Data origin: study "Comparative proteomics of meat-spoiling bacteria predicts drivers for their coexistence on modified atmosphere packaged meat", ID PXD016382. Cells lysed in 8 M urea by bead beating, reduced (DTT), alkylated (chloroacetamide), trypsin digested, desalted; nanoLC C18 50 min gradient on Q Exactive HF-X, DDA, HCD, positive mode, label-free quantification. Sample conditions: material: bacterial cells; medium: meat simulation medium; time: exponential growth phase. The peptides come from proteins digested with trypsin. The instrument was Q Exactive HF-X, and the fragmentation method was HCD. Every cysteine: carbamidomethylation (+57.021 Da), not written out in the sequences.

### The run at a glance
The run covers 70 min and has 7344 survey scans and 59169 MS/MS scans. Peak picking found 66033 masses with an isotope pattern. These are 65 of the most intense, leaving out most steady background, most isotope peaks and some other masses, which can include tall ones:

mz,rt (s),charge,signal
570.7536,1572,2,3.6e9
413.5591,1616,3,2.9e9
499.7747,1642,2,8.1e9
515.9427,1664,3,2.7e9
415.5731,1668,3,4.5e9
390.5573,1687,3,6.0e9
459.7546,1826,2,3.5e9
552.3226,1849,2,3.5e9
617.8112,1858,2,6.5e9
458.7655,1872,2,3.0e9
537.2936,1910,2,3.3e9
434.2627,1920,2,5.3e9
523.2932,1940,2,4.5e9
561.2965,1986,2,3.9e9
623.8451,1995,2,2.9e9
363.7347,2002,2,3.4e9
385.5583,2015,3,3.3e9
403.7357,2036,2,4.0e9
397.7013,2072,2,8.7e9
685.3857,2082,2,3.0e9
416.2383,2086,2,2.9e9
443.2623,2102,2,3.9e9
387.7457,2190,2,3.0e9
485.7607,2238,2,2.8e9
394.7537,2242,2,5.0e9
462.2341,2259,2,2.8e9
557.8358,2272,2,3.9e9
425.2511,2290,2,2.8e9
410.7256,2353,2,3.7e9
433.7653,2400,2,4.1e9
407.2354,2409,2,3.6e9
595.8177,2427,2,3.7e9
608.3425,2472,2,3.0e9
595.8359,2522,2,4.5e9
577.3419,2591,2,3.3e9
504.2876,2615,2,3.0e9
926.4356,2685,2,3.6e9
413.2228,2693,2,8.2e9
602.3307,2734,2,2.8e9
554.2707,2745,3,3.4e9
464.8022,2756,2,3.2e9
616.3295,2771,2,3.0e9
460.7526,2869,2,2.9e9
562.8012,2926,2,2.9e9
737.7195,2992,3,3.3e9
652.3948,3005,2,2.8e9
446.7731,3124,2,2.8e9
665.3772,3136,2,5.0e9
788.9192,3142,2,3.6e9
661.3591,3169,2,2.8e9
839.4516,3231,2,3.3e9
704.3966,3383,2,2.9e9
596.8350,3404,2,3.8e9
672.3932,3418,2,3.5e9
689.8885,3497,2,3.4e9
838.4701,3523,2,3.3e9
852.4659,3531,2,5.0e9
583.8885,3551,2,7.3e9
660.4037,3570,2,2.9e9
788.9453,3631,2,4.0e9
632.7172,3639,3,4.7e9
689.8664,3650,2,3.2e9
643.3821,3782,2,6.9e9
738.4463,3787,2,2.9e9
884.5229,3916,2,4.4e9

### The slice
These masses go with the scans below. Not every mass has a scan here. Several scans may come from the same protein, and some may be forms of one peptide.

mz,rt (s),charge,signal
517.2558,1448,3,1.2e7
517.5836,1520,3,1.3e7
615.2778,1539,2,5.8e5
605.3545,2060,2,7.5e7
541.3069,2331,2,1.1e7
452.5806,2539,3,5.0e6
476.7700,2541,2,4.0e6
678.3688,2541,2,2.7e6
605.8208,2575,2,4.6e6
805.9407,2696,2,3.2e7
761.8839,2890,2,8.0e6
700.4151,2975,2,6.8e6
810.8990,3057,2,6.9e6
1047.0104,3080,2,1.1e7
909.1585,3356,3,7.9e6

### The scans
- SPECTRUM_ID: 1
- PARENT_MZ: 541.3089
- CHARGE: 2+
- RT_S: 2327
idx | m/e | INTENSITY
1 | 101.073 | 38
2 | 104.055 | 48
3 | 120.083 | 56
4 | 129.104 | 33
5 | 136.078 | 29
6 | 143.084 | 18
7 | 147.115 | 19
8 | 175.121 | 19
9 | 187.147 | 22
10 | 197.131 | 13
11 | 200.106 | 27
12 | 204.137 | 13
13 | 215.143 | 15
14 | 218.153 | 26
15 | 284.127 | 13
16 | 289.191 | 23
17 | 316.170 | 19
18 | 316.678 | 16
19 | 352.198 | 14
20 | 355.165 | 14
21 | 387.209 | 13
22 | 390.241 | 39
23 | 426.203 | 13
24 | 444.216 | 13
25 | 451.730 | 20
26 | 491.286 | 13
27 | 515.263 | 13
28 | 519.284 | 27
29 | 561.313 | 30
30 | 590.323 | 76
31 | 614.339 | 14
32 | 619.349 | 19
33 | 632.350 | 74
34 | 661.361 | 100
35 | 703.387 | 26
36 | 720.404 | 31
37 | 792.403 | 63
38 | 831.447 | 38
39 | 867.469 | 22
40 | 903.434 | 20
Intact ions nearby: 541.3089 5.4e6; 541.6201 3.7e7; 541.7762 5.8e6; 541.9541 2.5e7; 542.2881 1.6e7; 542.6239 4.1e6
Labelled peaks: 147.115 -> y1 | 204.137 -> y2 | 619.349 -> y7 | 720.404 -> y8 | 867.469 -> y9 | 215.143 -> b2 | 129.104 -> y1-H2O | 197.131 -> b2-H2O | 187.147 -> a2 | 120.083 -> imm F
Sequences that fit:
1. LTFTGSTAVGK: strong, 90%

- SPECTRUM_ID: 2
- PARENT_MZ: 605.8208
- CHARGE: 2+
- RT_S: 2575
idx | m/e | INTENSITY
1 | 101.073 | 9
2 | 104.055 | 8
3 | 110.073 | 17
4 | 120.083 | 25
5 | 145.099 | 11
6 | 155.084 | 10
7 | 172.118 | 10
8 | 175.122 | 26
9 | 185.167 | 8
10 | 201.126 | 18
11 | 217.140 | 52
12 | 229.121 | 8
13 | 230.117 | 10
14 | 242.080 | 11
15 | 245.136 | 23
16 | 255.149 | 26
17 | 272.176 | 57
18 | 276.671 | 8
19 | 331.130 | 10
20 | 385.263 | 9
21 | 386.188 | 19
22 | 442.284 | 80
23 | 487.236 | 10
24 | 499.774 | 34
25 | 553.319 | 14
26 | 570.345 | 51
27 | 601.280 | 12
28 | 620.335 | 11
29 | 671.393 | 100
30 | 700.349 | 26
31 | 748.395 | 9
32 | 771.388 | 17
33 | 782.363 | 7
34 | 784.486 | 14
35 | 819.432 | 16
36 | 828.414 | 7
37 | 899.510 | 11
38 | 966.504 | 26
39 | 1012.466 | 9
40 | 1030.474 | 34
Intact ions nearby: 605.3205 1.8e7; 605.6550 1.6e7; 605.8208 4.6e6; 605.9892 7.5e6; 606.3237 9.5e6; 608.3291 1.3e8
Labelled peaks: 620.335 -> y6 | 748.395 -> y7 | 819.432 -> y8 | 966.504 -> y9 | 245.136 -> b2 | 217.140 -> a2 | 101.073 -> imm Q | 104.055 -> imm M | 120.083 -> imm F
Sequences that fit:
1. MLFAQSADTVK: strong, 90%
Probable second peptide in the scan: TFHTGGVAGSDITQGLPR, charge 3, m/z 605.32; its peaks: 175.122 -> y1 | 272.176 -> y2 | 385.263 -> y3 | 386.188 -> b3 | 442.284 -> y4 | 487.236 -> b4 | 570.345 -> y5 | 601.280 -> b6 | 671.393 -> y6 | 700.349 -> b7 | 771.388 -> b8 | 828.414 -> b9 | 899.510 -> y8 | 1030.474 -> b11

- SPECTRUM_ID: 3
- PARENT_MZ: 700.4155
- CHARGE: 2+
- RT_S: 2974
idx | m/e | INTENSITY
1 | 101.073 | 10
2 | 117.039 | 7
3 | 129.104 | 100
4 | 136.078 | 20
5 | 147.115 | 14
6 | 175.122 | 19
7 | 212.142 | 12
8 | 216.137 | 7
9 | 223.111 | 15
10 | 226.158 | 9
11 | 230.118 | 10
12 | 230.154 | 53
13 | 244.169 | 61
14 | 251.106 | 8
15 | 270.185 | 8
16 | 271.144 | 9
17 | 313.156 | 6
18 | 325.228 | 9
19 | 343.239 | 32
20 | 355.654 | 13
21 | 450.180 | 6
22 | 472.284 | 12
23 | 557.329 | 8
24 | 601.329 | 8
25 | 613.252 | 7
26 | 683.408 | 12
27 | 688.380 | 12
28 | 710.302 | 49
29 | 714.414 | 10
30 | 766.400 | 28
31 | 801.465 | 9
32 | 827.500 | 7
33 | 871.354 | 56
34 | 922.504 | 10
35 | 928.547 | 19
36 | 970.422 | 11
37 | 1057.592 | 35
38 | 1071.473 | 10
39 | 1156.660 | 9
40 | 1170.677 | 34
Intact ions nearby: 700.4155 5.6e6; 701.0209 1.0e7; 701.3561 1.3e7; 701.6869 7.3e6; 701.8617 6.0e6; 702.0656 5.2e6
Labelled peaks: 147.115 -> y1 | 244.169 -> y2 | 601.329 -> y5 | 714.414 -> y6 | 827.500 -> y7 | 1170.677 -> y10 | 230.154 -> b2 | 343.239 -> b3 | 472.284 -> b4 | 928.547 -> b8 | 1057.592 -> b9 | 1156.660 -> b10 | 129.104 -> y1-H2O | 226.158 -> y2-H2O | 212.142 -> b2-H2O | 325.228 -> b3-H2O
Sequences that fit:
1. TKIETLIEEVPK: very strong, 99%

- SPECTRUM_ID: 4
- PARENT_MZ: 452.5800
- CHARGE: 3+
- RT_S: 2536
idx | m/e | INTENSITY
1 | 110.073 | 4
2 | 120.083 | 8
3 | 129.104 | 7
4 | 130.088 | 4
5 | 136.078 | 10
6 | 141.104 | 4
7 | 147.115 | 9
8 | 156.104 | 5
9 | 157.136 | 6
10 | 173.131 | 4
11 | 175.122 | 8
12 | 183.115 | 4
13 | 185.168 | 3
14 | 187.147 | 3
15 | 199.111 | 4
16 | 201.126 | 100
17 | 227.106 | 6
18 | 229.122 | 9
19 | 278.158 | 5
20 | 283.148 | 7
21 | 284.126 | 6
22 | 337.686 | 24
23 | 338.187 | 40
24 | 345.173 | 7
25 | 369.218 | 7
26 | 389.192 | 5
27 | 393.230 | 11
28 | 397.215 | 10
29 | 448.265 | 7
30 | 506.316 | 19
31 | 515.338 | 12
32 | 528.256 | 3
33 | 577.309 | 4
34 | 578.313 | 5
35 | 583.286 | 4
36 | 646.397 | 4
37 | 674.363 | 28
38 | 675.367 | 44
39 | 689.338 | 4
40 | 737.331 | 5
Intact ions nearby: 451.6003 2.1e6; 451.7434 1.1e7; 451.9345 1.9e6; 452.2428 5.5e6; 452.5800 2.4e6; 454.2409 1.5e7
Labelled peaks: 175.122 -> y1 | 393.230 -> y3 | 506.316 -> y4 | 737.331 -> b7 | 110.073 -> imm H | 120.083 -> imm F
Sequences that fit:
1. GTHPENTLIAFR: strong, 90%

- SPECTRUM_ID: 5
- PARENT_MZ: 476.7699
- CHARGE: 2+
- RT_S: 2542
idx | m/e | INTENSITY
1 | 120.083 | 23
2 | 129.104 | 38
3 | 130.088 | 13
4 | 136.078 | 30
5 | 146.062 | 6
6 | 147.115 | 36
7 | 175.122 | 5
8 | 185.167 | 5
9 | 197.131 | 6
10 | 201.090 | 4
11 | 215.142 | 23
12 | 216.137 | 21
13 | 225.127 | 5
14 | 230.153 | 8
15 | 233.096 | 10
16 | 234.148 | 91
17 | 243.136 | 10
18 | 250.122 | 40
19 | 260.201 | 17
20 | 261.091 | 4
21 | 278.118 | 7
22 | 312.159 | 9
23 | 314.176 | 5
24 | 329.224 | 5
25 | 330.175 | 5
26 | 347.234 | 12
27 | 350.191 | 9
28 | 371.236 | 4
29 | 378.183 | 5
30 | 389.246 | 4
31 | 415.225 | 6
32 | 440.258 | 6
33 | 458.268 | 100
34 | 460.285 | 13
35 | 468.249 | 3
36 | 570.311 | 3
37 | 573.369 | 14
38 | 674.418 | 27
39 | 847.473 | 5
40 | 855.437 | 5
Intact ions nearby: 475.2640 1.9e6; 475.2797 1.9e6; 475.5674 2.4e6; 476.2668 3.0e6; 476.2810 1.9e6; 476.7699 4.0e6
Labelled peaks: 147.115 -> y1 | 260.201 -> y2 | 389.246 -> y3 | 460.285 -> y4 | 573.369 -> y5 | 674.418 -> y6 | 278.118 -> b2 | 129.104 -> y1-H2O | 130.088 -> y1-NH3 | 371.236 -> y3-H2O | 261.091 -> b2-NH3 | 250.122 -> a2 | 314.176 -> internal LAE | 415.225 -> internal TLAE | 136.078 -> imm Y
Sequences that fit:
1. NYTLAELK picked at isotope +1: very strong, 99%

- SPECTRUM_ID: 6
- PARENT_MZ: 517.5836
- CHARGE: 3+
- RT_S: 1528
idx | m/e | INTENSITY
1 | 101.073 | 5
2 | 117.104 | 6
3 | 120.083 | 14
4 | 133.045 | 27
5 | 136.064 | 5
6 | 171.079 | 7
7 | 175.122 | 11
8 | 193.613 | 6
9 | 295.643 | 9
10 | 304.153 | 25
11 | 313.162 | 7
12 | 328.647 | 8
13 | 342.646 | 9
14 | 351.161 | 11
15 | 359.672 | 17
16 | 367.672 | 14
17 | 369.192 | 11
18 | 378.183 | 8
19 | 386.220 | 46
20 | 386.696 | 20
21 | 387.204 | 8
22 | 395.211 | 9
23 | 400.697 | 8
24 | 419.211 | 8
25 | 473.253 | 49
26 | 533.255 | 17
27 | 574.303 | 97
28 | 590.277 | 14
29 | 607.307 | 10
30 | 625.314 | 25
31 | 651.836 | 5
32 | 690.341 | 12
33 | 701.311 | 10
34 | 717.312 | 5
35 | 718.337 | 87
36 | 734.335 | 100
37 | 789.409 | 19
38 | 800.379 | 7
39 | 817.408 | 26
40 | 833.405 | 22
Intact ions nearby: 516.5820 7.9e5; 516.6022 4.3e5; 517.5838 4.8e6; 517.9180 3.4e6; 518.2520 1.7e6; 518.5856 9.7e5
Labelled peaks: 175.122 -> y1 | 386.220 -> y3 | 193.613 -> y3^2 | 473.253 -> y4 | 574.303 -> y5 | 734.335 -> y6 | 367.672 -> y6^2 | 833.405 -> y7 | 378.183 -> y10^3 | 419.211 -> b3 | 533.255 -> b4 | 590.277 -> b5 | 295.643 -> b5^2 | 718.337 -> b6 | 359.672 -> b6^2 | 817.408 -> b7 | 369.192 -> y3-NH3 | 717.312 -> y6-NH3 | 701.311 -> b6-NH3 | 351.161 -> b6-NH3^2 | 800.379 -> b7-NH3 | 400.697 -> b7-NH3^2 | 690.341 -> a6 | 789.409 -> a7 | 101.073 -> imm Q | 120.083 -> imm F | 133.045 -> imm C(cam)
Sequences that fit:
1. FRN[Deamidated]NGQVCTSPNR: weak, 60%
2. FRNN[Deamidated]GQVCTSPNR: very weak, 35%

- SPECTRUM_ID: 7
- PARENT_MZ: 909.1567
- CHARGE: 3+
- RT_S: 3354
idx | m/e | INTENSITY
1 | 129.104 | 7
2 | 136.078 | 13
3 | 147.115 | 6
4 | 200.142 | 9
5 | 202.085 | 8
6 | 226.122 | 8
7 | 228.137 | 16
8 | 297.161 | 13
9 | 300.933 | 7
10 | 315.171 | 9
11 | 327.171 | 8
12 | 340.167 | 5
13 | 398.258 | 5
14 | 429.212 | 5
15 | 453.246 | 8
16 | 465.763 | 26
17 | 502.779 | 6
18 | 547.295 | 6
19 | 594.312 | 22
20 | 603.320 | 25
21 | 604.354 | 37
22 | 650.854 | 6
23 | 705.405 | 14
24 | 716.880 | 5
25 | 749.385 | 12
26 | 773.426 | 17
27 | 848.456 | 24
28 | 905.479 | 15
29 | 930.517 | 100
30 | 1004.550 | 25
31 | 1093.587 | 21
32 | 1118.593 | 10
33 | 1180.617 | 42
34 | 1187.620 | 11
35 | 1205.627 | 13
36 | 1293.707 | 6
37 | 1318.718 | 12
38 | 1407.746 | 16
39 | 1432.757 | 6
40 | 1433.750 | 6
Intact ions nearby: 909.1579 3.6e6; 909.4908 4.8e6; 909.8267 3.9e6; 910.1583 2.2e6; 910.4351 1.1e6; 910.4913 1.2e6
Labelled peaks: 147.115 -> y1 | 604.354 -> y6 | 705.405 -> y7 | 930.517 -> y9 | 465.763 -> y9^2 | 1093.587 -> y10 | 547.295 -> y10^2 | 1180.617 -> y11 | 1293.707 -> y12 | 1407.746 -> y13 | 398.258 -> b3 | 749.385 -> b6 | 848.456 -> b7 | 905.479 -> b8 | 453.246 -> b8^2 | 1004.550 -> b9 | 502.779 -> b9^2 | 1118.593 -> b10 | 1205.627 -> b11 | 603.320 -> b11^2 | 1318.718 -> b12 | 1432.757 -> b13 | 716.880 -> b13^2 | 773.426 -> b14^2 | 129.104 -> y1-H2O | 1187.620 -> b11-H2O | 594.312 -> b11-H2O^2 | 650.854 -> b12-H2O^2 | 200.142 -> internal IN-CO | 202.085 -> internal NS | 226.122 -> internal PQ | 228.137 -> internal IN | 297.161 -> internal NSI-H2O | 315.171 -> internal NSI | 327.171 -> internal PQT | 429.212 -> internal NSIN | 136.078 -> imm Y | 1433.750 -> b13 isotope
Sequences that fit:
1. RLQYGMVGVNSINISYPQTPFGGVK: very strong, 99%

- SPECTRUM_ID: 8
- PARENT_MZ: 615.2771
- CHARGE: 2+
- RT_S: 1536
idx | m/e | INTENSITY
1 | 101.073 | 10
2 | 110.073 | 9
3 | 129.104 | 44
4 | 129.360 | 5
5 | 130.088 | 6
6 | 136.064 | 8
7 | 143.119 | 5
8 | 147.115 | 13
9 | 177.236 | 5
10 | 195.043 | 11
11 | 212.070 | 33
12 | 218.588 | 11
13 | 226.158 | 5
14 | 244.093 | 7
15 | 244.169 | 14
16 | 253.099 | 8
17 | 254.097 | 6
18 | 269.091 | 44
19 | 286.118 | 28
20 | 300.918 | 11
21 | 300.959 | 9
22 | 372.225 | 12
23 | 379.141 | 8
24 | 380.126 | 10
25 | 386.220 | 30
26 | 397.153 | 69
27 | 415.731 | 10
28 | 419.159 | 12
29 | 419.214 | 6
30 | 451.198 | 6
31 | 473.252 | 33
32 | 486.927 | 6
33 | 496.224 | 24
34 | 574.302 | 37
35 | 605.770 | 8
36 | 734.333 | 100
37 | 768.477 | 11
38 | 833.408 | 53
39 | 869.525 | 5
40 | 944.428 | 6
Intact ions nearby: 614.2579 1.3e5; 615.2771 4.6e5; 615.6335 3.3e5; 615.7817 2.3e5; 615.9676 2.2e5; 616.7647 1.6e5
Labelled peaks: 386.220 -> y3 | 473.252 -> y4 | 574.302 -> y5 | 734.333 -> y6 | 833.408 -> y7 | 212.070 -> b2 | 269.091 -> b3 | 397.153 -> b4 | 496.224 -> b5 | 944.428 -> y8-NH3 | 195.043 -> b2-NH3 | 379.141 -> b4-H2O | 380.126 -> b4-NH3 | 101.073 -> imm Q
Sequences that fit:
1. N[Ammonia-loss]NGQVCTSPNR: very weak, 30%
2. NN[Ammonia-loss]GQVCTSPNR: very weak, 30%
3. NNGQ[Ammonia-loss]VCTSPNR: very weak, 10%

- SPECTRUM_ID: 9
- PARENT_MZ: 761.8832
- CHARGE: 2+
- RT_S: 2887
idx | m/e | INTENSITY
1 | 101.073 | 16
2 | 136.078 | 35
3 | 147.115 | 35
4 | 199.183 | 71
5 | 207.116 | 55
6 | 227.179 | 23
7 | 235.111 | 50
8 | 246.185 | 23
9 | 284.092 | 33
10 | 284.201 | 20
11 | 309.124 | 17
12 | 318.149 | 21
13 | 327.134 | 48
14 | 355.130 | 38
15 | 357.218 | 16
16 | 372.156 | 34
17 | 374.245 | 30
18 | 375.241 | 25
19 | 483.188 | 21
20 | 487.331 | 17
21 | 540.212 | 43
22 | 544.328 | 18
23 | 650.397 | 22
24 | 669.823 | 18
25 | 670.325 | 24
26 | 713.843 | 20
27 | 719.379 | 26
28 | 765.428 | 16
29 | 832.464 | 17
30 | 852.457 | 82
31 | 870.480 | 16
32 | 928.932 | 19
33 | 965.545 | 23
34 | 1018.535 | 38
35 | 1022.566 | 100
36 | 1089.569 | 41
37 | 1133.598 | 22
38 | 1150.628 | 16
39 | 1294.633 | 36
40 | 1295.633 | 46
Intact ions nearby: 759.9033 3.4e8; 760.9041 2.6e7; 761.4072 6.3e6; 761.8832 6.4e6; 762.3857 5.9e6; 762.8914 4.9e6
Labelled peaks: 147.115 -> y1 | 246.185 -> y2 | 374.245 -> y3 | 487.331 -> y4 | 650.397 -> y5 | 765.428 -> y6 | 852.457 -> y7 | 965.545 -> y8 | 1022.566 -> y9 | 1150.628 -> y10 | 357.218 -> y3-NH3 | 1133.598 -> y10-NH3 | 284.092 -> b3-H2O | 355.130 -> b4-H2O | 483.188 -> b5-H2O | 540.212 -> b6-H2O | 372.156 -> internal N[Deamidated]GAQ | 101.073 -> imm Q | 136.078 -> imm Y
Sequences that fit:
1. EN[Deamidated]GAQGLSDYIQVK: very strong, 98%

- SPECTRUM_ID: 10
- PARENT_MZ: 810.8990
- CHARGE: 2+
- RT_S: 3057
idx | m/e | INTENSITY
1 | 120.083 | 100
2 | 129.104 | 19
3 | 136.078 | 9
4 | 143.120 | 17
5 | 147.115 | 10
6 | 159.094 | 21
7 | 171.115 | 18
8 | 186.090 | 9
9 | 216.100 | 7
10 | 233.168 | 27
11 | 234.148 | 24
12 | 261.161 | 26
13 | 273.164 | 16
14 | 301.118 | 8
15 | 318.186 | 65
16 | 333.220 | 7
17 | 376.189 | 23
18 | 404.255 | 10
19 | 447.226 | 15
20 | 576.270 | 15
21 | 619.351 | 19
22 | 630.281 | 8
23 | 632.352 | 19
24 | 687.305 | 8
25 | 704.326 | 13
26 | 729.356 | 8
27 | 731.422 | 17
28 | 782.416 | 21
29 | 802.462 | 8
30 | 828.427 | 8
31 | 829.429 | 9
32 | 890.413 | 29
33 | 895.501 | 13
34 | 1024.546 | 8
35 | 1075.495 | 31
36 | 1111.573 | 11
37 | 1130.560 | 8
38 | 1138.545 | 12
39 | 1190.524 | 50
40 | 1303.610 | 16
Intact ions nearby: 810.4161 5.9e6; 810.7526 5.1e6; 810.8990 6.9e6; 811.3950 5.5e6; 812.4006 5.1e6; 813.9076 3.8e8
Labelled peaks: 147.115 -> y1 | 261.161 -> y3 | 376.189 -> y4 | 447.226 -> y5 | 576.270 -> y6 | 704.326 -> y7 | 890.413 -> y8 | 1075.495 -> y10 | 1190.524 -> y11 | 1303.610 -> y12 | 171.115 -> b2 | 318.186 -> b3 | 129.104 -> y1-H2O | 687.305 -> y7-NH3 | 143.120 -> a2 | 186.090 -> internal GQ | 301.118 -> internal N[Deamidated]GQ | 120.083 -> imm F | 159.094 -> imm W
Sequences that fit:
1. GLFIN[Deamidated]GQWQEADGGK: very strong, 99%

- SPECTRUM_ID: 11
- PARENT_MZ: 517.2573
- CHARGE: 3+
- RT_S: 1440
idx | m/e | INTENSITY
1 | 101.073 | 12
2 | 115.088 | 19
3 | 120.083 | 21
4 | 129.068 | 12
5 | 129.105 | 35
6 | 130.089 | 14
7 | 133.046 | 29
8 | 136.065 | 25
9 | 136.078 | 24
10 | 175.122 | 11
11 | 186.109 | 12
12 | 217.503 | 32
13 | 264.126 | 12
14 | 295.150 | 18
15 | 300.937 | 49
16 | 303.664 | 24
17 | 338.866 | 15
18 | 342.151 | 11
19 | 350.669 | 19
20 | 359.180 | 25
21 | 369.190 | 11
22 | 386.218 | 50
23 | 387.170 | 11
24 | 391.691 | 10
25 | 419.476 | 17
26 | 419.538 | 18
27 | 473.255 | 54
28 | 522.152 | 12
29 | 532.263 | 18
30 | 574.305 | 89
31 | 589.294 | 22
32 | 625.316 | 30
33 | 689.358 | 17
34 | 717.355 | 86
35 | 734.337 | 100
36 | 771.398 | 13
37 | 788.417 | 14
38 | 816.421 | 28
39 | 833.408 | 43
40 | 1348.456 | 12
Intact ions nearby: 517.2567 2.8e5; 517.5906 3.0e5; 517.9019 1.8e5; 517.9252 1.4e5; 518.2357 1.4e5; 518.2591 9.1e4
Labelled peaks: 175.122 -> y1 | 386.218 -> y3 | 473.255 -> y4 | 574.305 -> y5 | 734.337 -> y6 | 833.408 -> y7 | 589.294 -> b5 | 295.150 -> b5^2 | 717.355 -> b6 | 359.180 -> b6^2 | 816.421 -> b7 | 369.190 -> y3-NH3 | 350.669 -> b6-NH3^2 | 689.358 -> a6 | 101.073 -> imm Q | 120.083 -> imm F | 133.046 -> imm C(cam)
Sequences that fit:
1. FRNNGQVCTSPNR: very strong, 99%

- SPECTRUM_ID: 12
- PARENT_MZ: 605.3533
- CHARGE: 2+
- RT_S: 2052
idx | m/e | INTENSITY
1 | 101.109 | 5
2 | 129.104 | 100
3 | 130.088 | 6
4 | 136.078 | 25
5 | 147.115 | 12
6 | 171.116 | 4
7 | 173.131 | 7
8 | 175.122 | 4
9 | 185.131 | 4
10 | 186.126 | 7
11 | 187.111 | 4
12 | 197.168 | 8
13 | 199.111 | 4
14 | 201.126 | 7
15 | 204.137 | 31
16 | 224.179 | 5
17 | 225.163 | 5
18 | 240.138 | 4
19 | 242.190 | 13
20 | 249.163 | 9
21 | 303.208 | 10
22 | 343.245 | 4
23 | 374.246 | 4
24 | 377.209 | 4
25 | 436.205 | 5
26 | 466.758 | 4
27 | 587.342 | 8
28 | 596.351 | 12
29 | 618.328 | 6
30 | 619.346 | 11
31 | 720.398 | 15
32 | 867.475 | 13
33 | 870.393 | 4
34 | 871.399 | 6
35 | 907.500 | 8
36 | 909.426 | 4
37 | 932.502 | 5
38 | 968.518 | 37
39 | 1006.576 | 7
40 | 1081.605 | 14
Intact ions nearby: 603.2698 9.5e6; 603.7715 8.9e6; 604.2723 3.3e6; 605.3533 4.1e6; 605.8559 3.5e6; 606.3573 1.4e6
Against scan 1, the neutral mass is about 128.09 Da heavier. The peaks in common include scan 1's y1, y2, y7, y8 and y9.
Labelled peaks: 147.115 -> y1 | 204.137 -> y2 | 303.208 -> y3 | 374.246 -> y4 | 619.346 -> y7 | 720.398 -> y8 | 867.475 -> y9 | 968.518 -> y10 | 1081.605 -> y11 | 242.190 -> b2 | 907.500 -> b9 | 1006.576 -> b10 | 129.104 -> y1-H2O | 130.088 -> y1-NH3 | 186.126 -> y2-H2O | 187.111 -> y2-NH3 | 224.179 -> b2-H2O | 225.163 -> b2-NH3 | 101.109 -> a1 | 596.351 -> precursor-H2O^2 | 171.116 -> internal AV
Sequences that fit:
1. KLTFTGSTAVGK: very strong, 99%

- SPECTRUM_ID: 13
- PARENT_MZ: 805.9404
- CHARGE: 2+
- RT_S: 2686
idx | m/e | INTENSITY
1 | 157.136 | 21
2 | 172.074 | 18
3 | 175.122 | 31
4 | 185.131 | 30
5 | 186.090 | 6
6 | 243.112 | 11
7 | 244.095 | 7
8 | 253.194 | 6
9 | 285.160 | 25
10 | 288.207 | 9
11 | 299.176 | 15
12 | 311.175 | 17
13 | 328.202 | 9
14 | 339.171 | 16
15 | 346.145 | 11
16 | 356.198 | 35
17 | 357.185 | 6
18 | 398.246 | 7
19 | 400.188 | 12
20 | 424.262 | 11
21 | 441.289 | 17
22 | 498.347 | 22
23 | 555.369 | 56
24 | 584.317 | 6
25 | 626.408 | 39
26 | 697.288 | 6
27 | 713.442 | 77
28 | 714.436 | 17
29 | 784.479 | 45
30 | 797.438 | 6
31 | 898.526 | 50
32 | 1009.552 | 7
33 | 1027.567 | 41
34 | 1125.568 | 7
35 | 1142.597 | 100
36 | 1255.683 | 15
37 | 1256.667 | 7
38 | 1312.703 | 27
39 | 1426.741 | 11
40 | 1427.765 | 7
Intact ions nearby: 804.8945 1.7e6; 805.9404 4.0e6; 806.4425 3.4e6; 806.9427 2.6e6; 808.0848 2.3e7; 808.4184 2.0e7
Labelled peaks: 175.122 -> y1 | 288.207 -> y2 | 498.347 -> y4 | 555.369 -> y5 | 626.408 -> y6 | 713.442 -> y7 | 784.479 -> y8 | 898.526 -> y9 | 1027.567 -> y10 | 1142.597 -> y11 | 1255.683 -> y12 | 1312.703 -> y13 | 1426.741 -> y14 | 185.131 -> b2 | 299.176 -> b3 | 356.198 -> b4 | 584.317 -> b6 | 1009.552 -> y10-H2O | 1125.568 -> y11-NH3 | 339.171 -> b4-NH3 | 157.136 -> a2 | 328.202 -> a4 | 172.074 -> internal NG | 186.090 -> internal AN | 243.112 -> internal ANG | 244.095 -> internal EN | 285.160 -> internal NGL | 400.188 -> internal NGLD
Sequences that fit:
1. IANGLDENASAGPLIR: very strong, 99%

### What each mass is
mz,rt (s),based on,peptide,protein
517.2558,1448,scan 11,FRNNGQVCTSPNR,davD
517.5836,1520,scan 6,FRN[Deamidated]NGQVCTSPNR (site uncertain),davD
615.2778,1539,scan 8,N[Ammonia-loss]NGQVCTSPNR (only a guess),"davD, if the peptide is right"
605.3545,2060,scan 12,KLTFTGSTAVGK,davD
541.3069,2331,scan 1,LTFTGSTAVGK,davD
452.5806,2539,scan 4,GTHPENTLIAFR,Glycerophosphodiester phosphodiesterase (A0A1D2K7A2)
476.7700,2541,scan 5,NYTLAELK picked at isotope +1,Glycerophosphodiester phosphodiesterase (A0A1D2K7A2)
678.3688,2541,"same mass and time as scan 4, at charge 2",GTHPENTLIAFR,Glycerophosphodiester phosphodiesterase (A0A1D2K7A2)
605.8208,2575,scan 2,MLFAQSADTVK,davD
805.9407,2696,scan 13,IANGLDENASAGPLIR,davD
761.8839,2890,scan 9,EN[Deamidated]GAQGLSDYIQVK,davD
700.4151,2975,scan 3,TKIETLIEEVPK,davD
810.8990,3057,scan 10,GLFIN[Deamidated]GQWQEADGGK,davD
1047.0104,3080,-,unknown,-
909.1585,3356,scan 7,RLQYGMVGVNSINISYPQTPFGGVK,davD

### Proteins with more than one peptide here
- Scans 1, 2, 3, 6, 7, 9, 10, 11, 12 and 13: 9 peptides of Glutarate-semialdehyde dehydrogenase DavD (Ortholog succinate-semialdehyde dehydrogenase, gene gabD) (davD, A0A2X0R7P5). These scans cover residues 4-30, 231-253, 285-297, 321-336, 439-463 and 470-483 of its 491 residues. Scan 8 may belong here too.
- Scans 4 and 5: 2 peptides of Glycerophosphodiester phosphodiesterase (CNY62_12165, A0A1D2K7A2). These scans cover residues 12-23 and 65-72 of its 243 residues.